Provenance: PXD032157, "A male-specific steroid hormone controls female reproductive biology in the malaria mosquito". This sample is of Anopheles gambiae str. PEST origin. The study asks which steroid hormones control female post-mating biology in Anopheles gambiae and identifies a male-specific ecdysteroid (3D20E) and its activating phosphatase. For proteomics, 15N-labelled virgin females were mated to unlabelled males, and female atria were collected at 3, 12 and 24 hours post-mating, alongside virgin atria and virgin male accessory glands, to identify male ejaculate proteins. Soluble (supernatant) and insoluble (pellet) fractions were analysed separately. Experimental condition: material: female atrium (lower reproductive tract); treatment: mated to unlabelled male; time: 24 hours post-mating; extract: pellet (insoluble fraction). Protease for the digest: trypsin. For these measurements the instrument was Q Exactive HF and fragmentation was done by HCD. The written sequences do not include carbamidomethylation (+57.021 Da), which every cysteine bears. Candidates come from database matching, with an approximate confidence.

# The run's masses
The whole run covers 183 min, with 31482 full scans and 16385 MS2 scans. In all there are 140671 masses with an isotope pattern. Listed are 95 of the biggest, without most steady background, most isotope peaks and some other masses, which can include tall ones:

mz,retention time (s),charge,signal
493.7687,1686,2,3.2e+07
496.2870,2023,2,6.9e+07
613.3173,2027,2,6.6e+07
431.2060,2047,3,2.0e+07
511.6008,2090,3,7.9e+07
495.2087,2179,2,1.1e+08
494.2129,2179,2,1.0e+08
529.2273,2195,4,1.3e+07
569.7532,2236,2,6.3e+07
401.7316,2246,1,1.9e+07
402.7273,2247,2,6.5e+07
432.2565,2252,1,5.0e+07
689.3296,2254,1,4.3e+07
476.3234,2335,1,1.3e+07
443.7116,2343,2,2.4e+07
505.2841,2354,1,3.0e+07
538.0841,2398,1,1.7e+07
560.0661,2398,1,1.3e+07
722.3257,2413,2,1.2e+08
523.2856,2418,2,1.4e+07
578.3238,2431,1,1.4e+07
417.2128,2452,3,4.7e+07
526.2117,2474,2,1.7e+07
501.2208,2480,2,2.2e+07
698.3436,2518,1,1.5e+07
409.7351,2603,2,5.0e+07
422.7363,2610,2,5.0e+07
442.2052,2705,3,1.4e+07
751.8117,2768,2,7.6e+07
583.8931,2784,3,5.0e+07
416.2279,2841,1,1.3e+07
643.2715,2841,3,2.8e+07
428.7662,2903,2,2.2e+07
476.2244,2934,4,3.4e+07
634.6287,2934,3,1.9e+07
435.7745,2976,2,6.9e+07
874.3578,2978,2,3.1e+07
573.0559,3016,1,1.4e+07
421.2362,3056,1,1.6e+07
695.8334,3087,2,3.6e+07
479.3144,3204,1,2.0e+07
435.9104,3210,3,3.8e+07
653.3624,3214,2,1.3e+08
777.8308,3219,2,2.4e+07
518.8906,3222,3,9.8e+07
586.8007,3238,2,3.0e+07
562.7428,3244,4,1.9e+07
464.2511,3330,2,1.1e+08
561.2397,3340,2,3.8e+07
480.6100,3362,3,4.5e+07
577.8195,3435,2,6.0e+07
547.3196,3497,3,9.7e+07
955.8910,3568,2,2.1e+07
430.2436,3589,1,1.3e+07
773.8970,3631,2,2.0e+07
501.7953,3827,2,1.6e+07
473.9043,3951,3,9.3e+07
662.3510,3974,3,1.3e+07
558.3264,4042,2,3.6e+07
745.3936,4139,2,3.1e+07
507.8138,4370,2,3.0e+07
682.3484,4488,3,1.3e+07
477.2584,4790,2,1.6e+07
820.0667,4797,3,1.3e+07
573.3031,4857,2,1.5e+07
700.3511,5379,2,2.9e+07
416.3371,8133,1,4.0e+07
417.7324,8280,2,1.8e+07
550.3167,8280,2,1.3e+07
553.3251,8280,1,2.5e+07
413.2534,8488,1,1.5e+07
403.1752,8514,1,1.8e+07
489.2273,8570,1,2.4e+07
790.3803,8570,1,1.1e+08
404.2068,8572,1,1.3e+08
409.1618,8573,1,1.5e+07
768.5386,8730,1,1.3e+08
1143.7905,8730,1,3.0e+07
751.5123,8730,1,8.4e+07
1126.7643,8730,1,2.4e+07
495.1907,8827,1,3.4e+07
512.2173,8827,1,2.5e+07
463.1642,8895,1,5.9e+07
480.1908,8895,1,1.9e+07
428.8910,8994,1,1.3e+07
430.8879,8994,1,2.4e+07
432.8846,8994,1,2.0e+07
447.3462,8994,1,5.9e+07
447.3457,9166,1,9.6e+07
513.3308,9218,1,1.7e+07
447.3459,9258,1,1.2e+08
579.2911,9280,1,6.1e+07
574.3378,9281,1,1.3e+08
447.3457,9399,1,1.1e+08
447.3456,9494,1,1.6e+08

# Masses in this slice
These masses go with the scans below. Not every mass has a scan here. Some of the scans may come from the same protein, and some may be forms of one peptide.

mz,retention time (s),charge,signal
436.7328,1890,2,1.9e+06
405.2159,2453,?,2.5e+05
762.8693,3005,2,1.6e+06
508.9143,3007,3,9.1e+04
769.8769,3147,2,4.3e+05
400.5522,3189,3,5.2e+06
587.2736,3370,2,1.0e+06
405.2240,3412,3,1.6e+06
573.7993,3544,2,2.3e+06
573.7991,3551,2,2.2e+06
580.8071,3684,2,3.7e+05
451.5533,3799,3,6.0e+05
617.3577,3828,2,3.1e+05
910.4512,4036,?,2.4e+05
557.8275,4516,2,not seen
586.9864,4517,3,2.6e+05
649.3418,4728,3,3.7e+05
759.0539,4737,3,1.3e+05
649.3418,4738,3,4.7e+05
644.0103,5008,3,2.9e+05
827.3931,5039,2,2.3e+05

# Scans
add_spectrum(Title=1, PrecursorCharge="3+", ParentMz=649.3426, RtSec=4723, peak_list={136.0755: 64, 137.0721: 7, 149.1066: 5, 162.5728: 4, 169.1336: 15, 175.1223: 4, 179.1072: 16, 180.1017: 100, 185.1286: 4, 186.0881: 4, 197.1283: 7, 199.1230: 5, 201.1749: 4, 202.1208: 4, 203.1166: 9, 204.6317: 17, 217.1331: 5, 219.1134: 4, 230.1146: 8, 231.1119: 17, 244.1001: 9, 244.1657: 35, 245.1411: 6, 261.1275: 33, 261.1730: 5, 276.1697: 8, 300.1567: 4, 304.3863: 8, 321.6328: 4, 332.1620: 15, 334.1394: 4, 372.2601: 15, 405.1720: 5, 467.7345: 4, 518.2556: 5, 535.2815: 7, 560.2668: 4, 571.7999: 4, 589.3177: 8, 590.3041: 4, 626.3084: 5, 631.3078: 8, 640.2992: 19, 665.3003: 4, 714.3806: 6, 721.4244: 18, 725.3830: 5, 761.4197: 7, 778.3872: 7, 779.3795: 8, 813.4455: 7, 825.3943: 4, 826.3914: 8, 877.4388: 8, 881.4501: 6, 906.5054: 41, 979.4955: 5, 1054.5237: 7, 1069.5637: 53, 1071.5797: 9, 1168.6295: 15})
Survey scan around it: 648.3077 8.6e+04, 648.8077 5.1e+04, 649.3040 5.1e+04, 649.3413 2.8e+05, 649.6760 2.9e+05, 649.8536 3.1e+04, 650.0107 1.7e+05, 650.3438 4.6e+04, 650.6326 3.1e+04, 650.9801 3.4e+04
Candidates, best first: {"LM(ox)LADAFVYGQTTFKPK": "99%"}
From: Cytosol aminopeptidase (A0A1S4GWM4)
Assignments:
immonium Y 136.0755
y9 1069.5637
y8 906.5054
y2 244.1657
b2 261.1275
y6 721.4244
y10 1168.6295
internal M(ox)LA 332.1620
y3 372.2601
b8 877.4388
internal QT 230.1146
internal FK 276.1697
b6 631.3078
b7 778.3872
b8-CH4SO 813.4455
b2-CH4SO 197.1283
y9 2+ 535.2815
b7-CH4SO 714.3806
internal AF 219.1134
internal GQ 186.0881
internal LAD 300.1567
internal DAF 334.1394
b5 560.2668
internal LA 185.1286

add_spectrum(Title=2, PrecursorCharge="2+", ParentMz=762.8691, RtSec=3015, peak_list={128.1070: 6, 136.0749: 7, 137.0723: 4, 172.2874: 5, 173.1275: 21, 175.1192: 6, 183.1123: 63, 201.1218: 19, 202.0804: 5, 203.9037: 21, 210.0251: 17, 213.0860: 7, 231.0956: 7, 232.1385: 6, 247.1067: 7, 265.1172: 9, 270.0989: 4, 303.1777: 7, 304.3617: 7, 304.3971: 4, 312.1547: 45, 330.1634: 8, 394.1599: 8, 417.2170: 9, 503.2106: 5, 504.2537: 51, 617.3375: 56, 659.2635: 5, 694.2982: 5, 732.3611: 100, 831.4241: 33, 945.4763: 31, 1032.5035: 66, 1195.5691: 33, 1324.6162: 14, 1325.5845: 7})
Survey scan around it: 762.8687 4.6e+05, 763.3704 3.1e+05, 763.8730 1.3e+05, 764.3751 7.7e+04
Candidates, best first: {"VTEYSNVDISNAGR": "99%"}
From: Cytosol aminopeptidase (A0A1S4GWM4)
Assignments:
y7 732.3611
y10 1032.5035
b2-H2O 183.1123
y6 617.3375
y5 504.2537
b3-H2O 312.1547
y11 1195.5691
y8 831.4241
y9 945.4763
a2 173.1275
b2 201.1218
y12 1324.6162
y4 417.2170
internal TEY 394.1599
b3 330.1634
internal TE 231.0956
immonium Y 136.0749
internal TE-H2O 213.0860
y3 303.1777
y1 175.1192
y2 232.1385
internal SN 202.0804
b6 694.2982

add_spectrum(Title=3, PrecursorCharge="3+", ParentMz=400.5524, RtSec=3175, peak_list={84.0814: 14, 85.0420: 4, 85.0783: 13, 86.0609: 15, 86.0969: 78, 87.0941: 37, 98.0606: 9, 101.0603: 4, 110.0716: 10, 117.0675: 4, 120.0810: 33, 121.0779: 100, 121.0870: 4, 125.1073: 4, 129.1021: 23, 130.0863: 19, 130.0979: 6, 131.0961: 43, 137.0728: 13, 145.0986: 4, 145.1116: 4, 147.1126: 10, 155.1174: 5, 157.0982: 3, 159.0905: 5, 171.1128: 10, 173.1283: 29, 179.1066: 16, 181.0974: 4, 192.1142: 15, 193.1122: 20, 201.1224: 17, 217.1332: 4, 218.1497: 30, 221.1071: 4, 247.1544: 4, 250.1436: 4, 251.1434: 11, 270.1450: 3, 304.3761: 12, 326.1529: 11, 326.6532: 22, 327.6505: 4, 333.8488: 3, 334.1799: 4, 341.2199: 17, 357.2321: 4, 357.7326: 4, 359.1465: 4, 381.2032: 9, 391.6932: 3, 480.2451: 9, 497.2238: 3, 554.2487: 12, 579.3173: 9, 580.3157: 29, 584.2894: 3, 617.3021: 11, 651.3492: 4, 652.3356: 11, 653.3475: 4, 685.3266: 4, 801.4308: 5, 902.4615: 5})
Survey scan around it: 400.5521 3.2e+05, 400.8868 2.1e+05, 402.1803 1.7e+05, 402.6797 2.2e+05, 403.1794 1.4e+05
Candidates, best first: {"LSPTAIHFDAK": "99%"}
From: Cytosol aminopeptidase (A0A1S4GWM4)
Assignments:
immonium L/I 86.0969
immonium F 120.0810
y2 218.1497
a2 173.1283
y1-H2O 129.1021
y1-NH3 130.0863
b2 201.1224
immonium K-NH3 84.0814
y5 617.3021
immonium H 110.0716
y1 147.1126
y4 480.2451
y8 902.4615
y7 801.4308
y9 3+ M+1 334.1799
internal PTA 270.1450
y9 3+ 333.8488

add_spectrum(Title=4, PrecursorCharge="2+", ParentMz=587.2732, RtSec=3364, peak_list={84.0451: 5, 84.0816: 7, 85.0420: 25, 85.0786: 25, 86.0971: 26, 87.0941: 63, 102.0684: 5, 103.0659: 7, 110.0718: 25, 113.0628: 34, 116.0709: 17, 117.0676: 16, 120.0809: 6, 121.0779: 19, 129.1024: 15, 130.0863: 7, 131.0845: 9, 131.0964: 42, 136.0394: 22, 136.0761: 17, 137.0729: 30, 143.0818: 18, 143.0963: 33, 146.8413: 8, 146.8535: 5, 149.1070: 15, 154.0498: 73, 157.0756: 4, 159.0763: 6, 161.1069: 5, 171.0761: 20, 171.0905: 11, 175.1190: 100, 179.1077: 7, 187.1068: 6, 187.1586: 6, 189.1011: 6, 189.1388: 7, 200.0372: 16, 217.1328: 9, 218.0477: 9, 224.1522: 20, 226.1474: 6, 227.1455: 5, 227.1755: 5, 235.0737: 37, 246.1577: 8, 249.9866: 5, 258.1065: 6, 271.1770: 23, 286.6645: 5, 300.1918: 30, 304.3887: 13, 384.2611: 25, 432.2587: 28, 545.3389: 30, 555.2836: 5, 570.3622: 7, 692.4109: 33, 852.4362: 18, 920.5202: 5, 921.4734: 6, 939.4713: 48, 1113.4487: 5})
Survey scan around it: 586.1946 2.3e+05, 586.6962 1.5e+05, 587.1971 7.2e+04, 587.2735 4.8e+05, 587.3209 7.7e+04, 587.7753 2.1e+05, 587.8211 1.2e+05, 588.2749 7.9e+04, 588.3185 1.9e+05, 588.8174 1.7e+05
Candidates, best first: {"SM(ox)SCFLSVAR": "99%"}
From: Cytosol aminopeptidase (A0A1S4GWM4)
Assignments:
y1 175.1190
y8 939.4713
b2 235.0737
y6 692.4109
internal LSV 300.1918
y5 545.3389
y4 432.2587
immonium L/I 86.0971
b2-CH4SO 171.0761
y7 852.4362
y2 246.1577
b3-CH4SO 258.1065
y8-H2O 921.4734
immonium F 120.0809

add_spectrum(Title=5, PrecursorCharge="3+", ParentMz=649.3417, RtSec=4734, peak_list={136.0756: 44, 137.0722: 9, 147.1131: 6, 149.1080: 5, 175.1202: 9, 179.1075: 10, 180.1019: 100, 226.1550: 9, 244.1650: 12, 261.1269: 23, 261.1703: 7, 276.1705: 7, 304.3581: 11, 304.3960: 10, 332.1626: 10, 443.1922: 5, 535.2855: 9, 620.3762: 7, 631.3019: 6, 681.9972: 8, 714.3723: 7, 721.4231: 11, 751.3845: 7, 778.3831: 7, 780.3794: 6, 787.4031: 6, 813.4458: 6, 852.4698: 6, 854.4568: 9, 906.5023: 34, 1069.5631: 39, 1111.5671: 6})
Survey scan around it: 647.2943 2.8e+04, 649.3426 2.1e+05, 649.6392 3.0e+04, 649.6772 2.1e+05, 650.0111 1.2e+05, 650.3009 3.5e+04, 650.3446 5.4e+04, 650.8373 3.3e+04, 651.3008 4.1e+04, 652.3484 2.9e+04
Same precursor as scan 1 and at about the same time. Recurring here: scan 1's b2, b6, b7, y2, y6, y8, y9 and y9 2+.
Candidates, best first: {"LM(ox)LADAFVYGQTTFKPK": "99%"}
From: Cytosol aminopeptidase (A0A1S4GWM4)
Assignments:
immonium Y 136.0756
y9 1069.5631
y8 906.5023
b2 261.1269
y2 244.1650
y6 721.4231
internal M(ox)LA 332.1626
y2-H2O 226.1550
y9 2+ 535.2855
internal FK 276.1705
y5 620.3762
y13 2+ 751.3845
b7 778.3831
b6 631.3019
y1 147.1131
b8-CH4SO 813.4458

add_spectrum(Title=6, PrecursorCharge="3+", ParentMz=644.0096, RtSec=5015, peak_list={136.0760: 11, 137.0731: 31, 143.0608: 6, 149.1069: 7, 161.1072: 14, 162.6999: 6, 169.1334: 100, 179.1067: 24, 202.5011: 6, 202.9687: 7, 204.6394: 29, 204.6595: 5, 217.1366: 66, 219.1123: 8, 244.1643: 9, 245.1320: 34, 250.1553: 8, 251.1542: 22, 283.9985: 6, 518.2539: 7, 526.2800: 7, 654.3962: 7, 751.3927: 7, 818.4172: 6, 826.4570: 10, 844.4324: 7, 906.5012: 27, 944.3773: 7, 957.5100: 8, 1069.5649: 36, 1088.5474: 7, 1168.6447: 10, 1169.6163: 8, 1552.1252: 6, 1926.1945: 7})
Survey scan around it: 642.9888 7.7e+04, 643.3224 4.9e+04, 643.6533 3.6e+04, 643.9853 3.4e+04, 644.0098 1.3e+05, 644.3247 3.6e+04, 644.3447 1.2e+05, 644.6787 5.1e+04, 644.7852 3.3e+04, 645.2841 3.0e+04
Against scan 5, this peptide measures about 16.00 Da lighter. Shared peaks include scan 5's y2, y8, y9 and y13 2+. Shifted by that mass: that scan's b2 to 245.1320.
Candidates, best first: {"LMLADAFVYGQTTFKPK": "90%"}
From: Cytosol aminopeptidase (A0A1S4GWM4)
Assignments:
a2 217.1366
y9 1069.5649
b2 245.1320
y8 906.5012
immonium Y 136.0760
y10 1168.6447
y2 244.1643
y13 2+ 751.3927
y9-H2O 2+ 526.2800

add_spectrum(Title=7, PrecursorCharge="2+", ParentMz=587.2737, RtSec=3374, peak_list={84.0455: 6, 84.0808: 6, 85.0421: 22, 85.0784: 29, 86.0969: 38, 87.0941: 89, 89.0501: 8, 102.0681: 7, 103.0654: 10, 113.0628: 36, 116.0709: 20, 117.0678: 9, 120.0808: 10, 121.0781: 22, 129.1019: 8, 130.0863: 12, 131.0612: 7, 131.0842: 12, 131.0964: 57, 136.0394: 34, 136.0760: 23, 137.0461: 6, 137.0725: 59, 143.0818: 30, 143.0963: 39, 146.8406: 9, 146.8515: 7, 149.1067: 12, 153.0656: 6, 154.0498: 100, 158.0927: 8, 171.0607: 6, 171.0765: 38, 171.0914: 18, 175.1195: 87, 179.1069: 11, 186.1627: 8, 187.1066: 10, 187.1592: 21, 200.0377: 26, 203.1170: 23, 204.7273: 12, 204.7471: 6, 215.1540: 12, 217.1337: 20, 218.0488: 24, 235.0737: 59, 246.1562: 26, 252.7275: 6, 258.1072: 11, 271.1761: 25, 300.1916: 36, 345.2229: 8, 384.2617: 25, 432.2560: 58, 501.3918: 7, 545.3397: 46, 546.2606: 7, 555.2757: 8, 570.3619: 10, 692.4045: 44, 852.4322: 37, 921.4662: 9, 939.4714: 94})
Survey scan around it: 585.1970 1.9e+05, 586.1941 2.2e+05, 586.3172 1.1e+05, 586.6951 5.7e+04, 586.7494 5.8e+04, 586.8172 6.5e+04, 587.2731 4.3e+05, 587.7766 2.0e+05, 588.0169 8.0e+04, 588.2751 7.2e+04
The same precursor as scan 4 and at about the same time. The peaks in common include that scan's b2, y1, y2, y4, y5, y6, y7 and y8.
Candidates, best first: {"SM(ox)SCFLSVAR": "99%"}
From: Cytosol aminopeptidase (A0A1S4GWM4)
Assignments:
y8 939.4714
y1 175.1195
b2 235.0737
y4 432.2560
y5 545.3397
y6 692.4045
b2-CH4SO 171.0765
immonium L/I 86.0969
y7 852.4322
internal LSV 300.1916
y2 246.1562
b3-CH4SO 258.1072
immonium F 120.0808
y8-H2O 921.4662
y3 345.2229
y1-NH3 158.0927
precursor-CH4SO 2+ 555.2757

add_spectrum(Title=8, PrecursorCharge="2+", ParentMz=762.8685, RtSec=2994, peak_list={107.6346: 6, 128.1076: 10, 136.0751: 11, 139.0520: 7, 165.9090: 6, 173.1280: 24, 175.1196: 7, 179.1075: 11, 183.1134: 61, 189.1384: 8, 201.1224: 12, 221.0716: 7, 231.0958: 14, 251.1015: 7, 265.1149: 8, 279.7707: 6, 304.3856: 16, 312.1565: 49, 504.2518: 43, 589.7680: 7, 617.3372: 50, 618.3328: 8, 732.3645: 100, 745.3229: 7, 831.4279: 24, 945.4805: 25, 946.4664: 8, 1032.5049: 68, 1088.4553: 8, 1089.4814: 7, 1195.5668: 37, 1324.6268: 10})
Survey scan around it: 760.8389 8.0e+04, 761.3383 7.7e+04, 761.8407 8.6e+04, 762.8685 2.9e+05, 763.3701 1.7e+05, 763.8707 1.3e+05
Same precursor as scan 2 and at about the same time. The peaks in common include that scan's y5, y6, y7, y8, y9, y10, y11 and y12.
Candidates, best first: {"VTEYSNVDISNAGR": "99%"}
From: Cytosol aminopeptidase (A0A1S4GWM4)
Assignments:
y7 732.3645
y10 1032.5049
b2-H2O 183.1134
y6 617.3372
b3-H2O 312.1565
y5 504.2518
y11 1195.5668
y9 945.4805
y8 831.4279
a2 173.1280
internal TE 231.0958
b2 201.1224
immonium Y 136.0751
y12 1324.6268
y11-NH3 2+ 589.7680
y1 175.1196
internal YS 251.1015

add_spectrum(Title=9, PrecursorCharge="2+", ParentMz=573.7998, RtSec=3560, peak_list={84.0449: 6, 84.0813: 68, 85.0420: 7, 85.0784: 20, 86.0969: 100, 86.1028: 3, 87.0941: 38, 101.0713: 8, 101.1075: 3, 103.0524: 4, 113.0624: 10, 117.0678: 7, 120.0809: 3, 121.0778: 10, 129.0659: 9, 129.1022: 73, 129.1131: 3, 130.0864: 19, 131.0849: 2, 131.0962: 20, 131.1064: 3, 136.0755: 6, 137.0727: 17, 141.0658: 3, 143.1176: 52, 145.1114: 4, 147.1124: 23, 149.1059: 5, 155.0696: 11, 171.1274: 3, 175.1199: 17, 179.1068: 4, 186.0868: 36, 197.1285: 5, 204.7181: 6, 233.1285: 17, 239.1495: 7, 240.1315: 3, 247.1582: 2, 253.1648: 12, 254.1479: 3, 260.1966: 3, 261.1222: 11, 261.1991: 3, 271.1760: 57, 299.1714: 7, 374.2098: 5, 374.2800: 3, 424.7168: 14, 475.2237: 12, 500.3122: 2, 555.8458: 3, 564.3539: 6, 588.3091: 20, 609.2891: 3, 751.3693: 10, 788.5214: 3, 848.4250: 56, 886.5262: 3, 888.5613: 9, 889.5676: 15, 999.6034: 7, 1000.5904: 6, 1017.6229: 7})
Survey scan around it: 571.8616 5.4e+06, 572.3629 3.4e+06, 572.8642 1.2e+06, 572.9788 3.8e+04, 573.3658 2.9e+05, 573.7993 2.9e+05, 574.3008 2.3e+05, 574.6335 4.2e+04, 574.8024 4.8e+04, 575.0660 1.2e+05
Candidates, best first: {"GAGIPYLANDR": "99%"}
From: Cytosol aminopeptidase (A0A1S4GWM4)
Assignments:
immonium L/I 86.0969
a4 271.1760
y7 848.4250
b3 186.0868
y5 588.3091
y1 175.1199
y7 2+ 424.7168
y4 475.2237
y6 751.3693
b2 129.0659
a2 101.0713
b4 299.1714
immonium Y 136.0755
internal IPY 374.2098
immonium R 129.1131

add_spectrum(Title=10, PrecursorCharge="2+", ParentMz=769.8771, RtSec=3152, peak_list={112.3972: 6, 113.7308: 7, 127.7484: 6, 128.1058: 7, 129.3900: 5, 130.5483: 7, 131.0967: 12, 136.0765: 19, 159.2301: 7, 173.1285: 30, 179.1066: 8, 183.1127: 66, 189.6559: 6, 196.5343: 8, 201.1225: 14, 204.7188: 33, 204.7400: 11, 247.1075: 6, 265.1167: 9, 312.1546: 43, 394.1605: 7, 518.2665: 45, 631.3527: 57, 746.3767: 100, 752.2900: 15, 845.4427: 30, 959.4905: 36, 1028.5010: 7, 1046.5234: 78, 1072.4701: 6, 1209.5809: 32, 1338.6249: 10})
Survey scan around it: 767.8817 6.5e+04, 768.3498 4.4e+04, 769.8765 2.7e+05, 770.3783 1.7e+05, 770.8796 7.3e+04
Relative to scan 2, the neutral mass is about 14.02 Da heavier. Recurring here: that scan's b2. Shifted by that mass: that scan's y5 to 518.2665, y6 to 631.3527, y7 to 746.3767, y8 to 845.4427, y9 to 959.4905.
Candidates, best first: {"VTEYSNVDISNAGR(me)": "85%"}
From: Cytosol aminopeptidase (A0A1S4GWM4)
Assignments:
y7 746.3767
y10 1046.5234
b2-H2O 183.1127
y6 631.3527
y5 518.2665
b3-H2O 312.1546
y9 959.4905
y11 1209.5809
y8 845.4427
a2 173.1285
immonium Y 136.0765
b2 201.1225
y12 1338.6249
y10-H2O 1028.5010
internal TEY 394.1605

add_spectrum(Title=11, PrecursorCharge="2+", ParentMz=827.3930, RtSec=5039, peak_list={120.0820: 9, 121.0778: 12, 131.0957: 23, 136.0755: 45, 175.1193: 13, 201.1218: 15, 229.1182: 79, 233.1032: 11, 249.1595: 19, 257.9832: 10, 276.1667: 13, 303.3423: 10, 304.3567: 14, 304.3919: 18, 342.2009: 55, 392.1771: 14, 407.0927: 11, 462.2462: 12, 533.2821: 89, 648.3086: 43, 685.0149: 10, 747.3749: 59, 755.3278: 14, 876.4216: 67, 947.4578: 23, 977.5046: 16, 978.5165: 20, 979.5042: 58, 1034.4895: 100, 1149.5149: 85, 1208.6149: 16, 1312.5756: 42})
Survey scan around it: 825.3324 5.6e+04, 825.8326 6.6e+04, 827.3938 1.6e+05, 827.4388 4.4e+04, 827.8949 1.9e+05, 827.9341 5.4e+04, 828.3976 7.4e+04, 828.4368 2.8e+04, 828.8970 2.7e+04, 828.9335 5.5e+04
Candidates, best first: {"LDLYDSAEVDAWTR": "99%"}
From: Cytosol aminopeptidase (A0A1S4GWM4)
Assignments:
y9 1034.4895
y4 533.2821
y10 1149.5149
b2 229.1182
y7 876.4216
y6 747.3749
b3 342.2009
immonium Y 136.0755
y5 648.3086
y11 1312.5756
y8 947.4578
a2 201.1218
y2 276.1667
y1 175.1193
y3 462.2462

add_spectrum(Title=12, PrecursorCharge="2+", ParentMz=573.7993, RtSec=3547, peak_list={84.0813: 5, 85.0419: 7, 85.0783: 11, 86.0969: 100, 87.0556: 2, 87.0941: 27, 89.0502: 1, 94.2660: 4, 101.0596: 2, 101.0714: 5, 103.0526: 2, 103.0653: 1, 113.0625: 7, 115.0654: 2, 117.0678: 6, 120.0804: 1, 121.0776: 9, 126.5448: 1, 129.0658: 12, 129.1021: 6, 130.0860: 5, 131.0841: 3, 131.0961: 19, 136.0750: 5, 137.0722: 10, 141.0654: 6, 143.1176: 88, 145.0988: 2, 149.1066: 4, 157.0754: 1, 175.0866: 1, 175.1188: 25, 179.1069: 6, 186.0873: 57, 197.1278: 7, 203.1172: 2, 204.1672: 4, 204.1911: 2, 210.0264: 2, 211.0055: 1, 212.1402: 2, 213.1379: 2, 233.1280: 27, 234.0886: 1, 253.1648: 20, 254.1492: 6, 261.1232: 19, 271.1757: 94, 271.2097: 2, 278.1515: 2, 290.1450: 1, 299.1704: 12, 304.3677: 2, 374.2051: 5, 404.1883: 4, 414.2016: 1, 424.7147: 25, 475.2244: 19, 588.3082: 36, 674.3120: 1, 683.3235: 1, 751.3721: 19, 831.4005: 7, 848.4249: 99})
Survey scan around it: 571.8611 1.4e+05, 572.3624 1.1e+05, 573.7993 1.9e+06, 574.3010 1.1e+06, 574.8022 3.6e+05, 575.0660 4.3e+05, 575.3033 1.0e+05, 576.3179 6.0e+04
The same precursor as scan 9 and at about the same time. Recurring here: scan 9's b3, b4, y1, y4, y5, y6, y7 and y7 2+.
Candidates, best first: {"GAGIPYLANDR": "99%"}
From: Cytosol aminopeptidase (A0A1S4GWM4)
Assignments:
immonium L/I 86.0969
y7 848.4249
a4 271.1757
b3 186.0873
y5 588.3082
internal PY-CO 233.1280
y7 2+ 424.7147
y1 175.1188
internal PY 261.1232
y4 475.2244
y6 751.3721
b4 299.1704
b2 129.0658
y7-NH3 831.4005
internal IPY 374.2051
immonium Y 136.0750
a2 101.0714
y3 404.1883
immonium N 87.0556
y2 290.1450
internal PYLAND 674.3120

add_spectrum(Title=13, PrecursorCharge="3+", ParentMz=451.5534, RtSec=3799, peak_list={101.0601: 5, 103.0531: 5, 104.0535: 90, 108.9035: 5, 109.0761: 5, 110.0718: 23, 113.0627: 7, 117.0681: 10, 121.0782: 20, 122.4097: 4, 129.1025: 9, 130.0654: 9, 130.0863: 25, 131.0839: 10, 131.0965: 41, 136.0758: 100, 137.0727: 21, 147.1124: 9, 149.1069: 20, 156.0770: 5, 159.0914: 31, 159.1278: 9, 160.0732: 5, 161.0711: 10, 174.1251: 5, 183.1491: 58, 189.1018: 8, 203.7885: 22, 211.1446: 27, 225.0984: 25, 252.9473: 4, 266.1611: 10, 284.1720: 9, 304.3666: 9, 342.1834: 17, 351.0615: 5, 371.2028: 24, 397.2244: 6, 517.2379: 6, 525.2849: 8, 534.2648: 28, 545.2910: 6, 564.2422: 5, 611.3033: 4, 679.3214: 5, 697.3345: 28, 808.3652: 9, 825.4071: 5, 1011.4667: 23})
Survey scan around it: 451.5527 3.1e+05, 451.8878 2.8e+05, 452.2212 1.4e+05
Candidates, best first: {"MPLWQYYSHK": "99%"}
From: Cytosol aminopeptidase (A0A1S4GWM4)
Assignments:
immonium Y 136.0758
immonium M 104.0535
internal PL-CO 183.1491
immonium W 159.0914
y5 697.3345
y4 534.2648
internal PL 211.1446
internal SH 225.0984
y1-NH3 130.0863
y3 371.2028
immonium H 110.0718
y7 1011.4667
b3 342.1834
y2-H2O 266.1611
y2 284.1720
y1 147.1124
y6-NH3 808.3652
y1-H2O 129.1025
internal PLW 397.2244
y4-NH3 517.2379
y5-H2O 679.3214
y9 2+ 611.3033

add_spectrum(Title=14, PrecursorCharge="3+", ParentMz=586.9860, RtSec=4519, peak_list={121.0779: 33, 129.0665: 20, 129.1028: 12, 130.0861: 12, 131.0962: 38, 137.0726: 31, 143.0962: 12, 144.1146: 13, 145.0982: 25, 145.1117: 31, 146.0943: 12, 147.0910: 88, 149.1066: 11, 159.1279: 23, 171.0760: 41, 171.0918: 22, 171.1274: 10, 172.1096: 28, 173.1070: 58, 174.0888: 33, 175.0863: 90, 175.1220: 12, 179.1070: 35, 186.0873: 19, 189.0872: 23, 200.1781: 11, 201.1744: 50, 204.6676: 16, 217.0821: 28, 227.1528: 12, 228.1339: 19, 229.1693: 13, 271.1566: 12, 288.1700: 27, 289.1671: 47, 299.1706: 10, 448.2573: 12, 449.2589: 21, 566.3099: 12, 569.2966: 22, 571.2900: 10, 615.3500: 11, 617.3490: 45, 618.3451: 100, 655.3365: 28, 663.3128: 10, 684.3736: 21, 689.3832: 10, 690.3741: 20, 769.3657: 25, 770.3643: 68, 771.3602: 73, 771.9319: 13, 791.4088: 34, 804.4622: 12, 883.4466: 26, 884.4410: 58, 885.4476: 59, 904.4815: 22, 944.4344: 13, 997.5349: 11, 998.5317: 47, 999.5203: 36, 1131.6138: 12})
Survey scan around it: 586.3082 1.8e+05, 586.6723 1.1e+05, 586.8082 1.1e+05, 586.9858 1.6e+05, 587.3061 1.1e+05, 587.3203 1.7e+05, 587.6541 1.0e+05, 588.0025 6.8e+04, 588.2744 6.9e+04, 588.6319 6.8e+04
Candidates, best first: {"TDGQLLNLIKECNLK": "90%"}
From: Cytosol aminopeptidase (A0A1S4GWM4)
Assignments:
y3-NH3 2+ 179.1070
y6 791.4088
b2 217.0821
a2 189.0872
y7 904.4815
y13 2+ 771.9319
y1-H2O 129.1028
y1-NH3 130.0861
y9 2+ 566.3099
y9 1131.6138
y5 663.3128

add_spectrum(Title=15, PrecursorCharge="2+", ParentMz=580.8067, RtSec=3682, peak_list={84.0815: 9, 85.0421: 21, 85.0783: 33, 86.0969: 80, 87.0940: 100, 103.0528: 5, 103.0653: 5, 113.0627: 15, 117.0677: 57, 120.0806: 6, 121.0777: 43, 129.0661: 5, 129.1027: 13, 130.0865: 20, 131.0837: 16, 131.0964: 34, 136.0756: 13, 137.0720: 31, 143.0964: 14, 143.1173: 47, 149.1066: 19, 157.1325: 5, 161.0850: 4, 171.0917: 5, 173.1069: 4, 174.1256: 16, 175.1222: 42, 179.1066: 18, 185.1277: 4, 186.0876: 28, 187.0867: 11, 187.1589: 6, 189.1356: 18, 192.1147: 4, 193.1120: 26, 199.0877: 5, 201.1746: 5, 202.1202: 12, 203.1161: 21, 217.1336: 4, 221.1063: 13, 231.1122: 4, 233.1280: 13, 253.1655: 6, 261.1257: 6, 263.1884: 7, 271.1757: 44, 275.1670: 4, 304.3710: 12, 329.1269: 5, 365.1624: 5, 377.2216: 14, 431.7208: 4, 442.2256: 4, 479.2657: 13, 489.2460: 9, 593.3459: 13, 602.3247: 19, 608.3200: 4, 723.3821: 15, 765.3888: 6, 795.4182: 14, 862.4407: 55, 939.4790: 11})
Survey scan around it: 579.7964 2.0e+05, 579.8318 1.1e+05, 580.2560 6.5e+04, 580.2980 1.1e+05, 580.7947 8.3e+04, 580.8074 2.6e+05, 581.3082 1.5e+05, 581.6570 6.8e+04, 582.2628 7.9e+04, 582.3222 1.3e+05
Candidates, best first: unknown

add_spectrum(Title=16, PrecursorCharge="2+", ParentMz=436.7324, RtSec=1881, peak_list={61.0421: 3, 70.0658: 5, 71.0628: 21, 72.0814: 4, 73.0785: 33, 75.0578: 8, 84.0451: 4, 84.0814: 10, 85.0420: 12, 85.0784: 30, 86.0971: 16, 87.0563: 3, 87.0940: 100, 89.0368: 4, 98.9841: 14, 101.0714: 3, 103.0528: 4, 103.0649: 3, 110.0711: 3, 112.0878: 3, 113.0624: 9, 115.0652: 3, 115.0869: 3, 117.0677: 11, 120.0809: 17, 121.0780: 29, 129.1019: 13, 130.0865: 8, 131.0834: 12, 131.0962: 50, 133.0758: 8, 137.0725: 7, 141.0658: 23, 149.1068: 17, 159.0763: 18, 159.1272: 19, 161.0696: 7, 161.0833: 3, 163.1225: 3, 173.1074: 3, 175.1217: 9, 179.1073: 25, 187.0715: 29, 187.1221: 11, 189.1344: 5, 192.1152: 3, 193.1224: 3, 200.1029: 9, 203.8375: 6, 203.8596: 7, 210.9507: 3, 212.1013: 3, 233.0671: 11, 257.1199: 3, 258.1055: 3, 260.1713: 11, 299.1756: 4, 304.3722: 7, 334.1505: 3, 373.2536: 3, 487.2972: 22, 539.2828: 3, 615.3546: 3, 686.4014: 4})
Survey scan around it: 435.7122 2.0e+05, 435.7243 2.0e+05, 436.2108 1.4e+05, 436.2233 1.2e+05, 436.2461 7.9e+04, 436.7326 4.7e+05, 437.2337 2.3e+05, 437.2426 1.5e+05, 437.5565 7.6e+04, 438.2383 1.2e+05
Candidates, best first: {"ADAQNLAR(me)": "75%"}
From: Cytosol aminopeptidase (A0A1S4GWM4), if the peptide is right
Assignments:
b2 187.0715
y4 487.2972
a2 159.0763
immonium L/I 86.0971
y2 260.1713
y1 189.1344
y6 686.4014
immonium Q-NH3 84.0451
y3 373.2536
immonium N 87.0563
immonium Q 101.0714
b3 258.1055
y5 615.3546

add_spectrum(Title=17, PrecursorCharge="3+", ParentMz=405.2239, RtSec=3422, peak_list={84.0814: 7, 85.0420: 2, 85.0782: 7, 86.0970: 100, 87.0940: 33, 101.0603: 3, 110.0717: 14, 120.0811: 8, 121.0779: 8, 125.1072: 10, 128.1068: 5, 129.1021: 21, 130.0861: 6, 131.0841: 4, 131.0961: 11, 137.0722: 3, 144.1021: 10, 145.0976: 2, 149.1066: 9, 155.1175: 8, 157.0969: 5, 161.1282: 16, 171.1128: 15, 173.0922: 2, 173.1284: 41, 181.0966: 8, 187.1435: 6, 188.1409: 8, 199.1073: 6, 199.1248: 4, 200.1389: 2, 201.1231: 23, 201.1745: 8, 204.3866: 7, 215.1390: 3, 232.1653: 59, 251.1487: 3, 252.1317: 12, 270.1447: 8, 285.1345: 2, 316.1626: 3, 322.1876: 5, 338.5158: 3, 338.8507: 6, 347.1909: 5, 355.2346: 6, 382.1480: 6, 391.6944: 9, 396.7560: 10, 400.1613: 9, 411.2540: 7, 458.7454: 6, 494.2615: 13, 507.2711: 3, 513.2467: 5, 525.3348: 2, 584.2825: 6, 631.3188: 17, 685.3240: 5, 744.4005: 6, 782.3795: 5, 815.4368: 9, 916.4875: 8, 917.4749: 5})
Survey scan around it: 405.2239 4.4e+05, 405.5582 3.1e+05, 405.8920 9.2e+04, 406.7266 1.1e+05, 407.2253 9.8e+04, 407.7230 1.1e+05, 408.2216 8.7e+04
Candidates, best first: no confident match

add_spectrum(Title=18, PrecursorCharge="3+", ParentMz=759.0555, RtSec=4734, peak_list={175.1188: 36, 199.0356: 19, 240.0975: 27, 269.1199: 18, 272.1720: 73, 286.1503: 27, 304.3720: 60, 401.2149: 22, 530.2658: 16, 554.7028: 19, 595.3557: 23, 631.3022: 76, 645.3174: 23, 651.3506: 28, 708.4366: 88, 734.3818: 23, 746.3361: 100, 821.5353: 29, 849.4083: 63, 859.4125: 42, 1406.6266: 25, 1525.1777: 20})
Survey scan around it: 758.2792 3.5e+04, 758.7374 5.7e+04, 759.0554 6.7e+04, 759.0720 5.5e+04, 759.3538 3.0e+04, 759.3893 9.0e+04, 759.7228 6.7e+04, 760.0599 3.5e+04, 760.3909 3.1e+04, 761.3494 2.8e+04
Candidates, best first: {"ADKGLVLGLYEQEIDTEEPR": "90%"}
From: Cytosol aminopeptidase (A0A1S4GWM4)
Assignments:
y6 746.3361
y5 631.3022
y2 272.1720
y7 859.4125
y1 175.1188
y3 401.2149
y4 530.2658

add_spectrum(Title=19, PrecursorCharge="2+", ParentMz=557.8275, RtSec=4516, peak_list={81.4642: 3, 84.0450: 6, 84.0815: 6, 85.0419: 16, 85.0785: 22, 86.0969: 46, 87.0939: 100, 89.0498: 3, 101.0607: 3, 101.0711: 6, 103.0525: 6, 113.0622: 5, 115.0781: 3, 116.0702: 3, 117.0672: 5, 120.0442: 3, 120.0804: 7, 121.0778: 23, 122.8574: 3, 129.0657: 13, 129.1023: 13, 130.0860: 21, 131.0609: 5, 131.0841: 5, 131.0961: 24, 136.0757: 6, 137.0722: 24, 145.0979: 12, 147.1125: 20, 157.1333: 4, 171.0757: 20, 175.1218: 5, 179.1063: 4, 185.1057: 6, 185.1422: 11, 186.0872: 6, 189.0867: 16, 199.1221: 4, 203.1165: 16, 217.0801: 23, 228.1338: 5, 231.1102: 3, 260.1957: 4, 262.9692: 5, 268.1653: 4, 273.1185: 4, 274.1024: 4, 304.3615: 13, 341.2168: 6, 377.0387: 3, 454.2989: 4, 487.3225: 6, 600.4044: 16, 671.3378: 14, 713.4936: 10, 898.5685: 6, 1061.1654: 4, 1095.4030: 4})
Relative to scan 14, the neutral mass is about 644.30 Da lighter. The peaks in common include scan 14's b2. Shifted by that mass: scan 14's y6 to 147.1125 (y1 here), y9 to 487.3225 (y4 here).
Candidates, best first: {"TDGQLLNLIK": "99%"}
From: Cytosol aminopeptidase (A0A1S4GWM4)
Assignments:
immonium L/I 86.0969
b2 217.0801
y1-NH3 130.0860
y1 147.1125
a2 189.0867
y5 600.4044
y1-H2O 129.1023
y6 713.4936
internal LLN 341.2168
immonium Q-NH3 84.0450
y4 487.3225
immonium K-NH3 84.0815
y8 898.5685
immonium Q 101.0711
internal LLNL 454.2989
y2 260.1957
b3 274.1024

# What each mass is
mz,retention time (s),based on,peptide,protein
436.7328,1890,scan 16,ADAQNLAR(me) (uncertain),"Cytosol aminopeptidase (A0A1S4GWM4), if the peptide is right"
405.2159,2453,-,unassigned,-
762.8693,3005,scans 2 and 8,VTEYSNVDISNAGR,Cytosol aminopeptidase (A0A1S4GWM4)
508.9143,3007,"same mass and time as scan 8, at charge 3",VTEYSNVDISNAGR,Cytosol aminopeptidase (A0A1S4GWM4)
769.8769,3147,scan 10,VTEYSNVDISNAGR(me),Cytosol aminopeptidase (A0A1S4GWM4)
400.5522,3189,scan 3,LSPTAIHFDAK,Cytosol aminopeptidase (A0A1S4GWM4)
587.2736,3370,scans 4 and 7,SM(ox)SCFLSVAR,Cytosol aminopeptidase (A0A1S4GWM4)
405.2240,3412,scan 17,unassigned,-
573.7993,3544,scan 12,GAGIPYLANDR,Cytosol aminopeptidase (A0A1S4GWM4)
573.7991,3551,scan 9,GAGIPYLANDR,Cytosol aminopeptidase (A0A1S4GWM4)
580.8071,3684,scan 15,unassigned,-
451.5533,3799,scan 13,MPLWQYYSHK,Cytosol aminopeptidase (A0A1S4GWM4)
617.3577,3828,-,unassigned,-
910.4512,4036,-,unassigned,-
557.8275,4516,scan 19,TDGQLLNLIK,Cytosol aminopeptidase (A0A1S4GWM4)
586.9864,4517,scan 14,TDGQLLNLIKECNLK,Cytosol aminopeptidase (A0A1S4GWM4)
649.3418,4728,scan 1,LM(ox)LADAFVYGQTTFKPK,Cytosol aminopeptidase (A0A1S4GWM4)
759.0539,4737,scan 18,ADKGLVLGLYEQEIDTEEPR,Cytosol aminopeptidase (A0A1S4GWM4)
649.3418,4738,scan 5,LM(ox)LADAFVYGQTTFKPK,Cytosol aminopeptidase (A0A1S4GWM4)
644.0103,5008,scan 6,LMLADAFVYGQTTFKPK,Cytosol aminopeptidase (A0A1S4GWM4)
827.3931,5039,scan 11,LDLYDSAEVDAWTR,Cytosol aminopeptidase (A0A1S4GWM4)

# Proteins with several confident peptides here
- Scans 1, 2, 3, 4, 5, 6, 7, 8, 9, 10, 11, 12, 13, 14, 18 and 19: 10 peptides of Cytosol aminopeptidase (A0A1S4GWM4). These scans cover residues 33-78, 178-191, 245-254, 369-385, 433-456 and 491-501 of its 532 residues. Scan 16 may belong here too.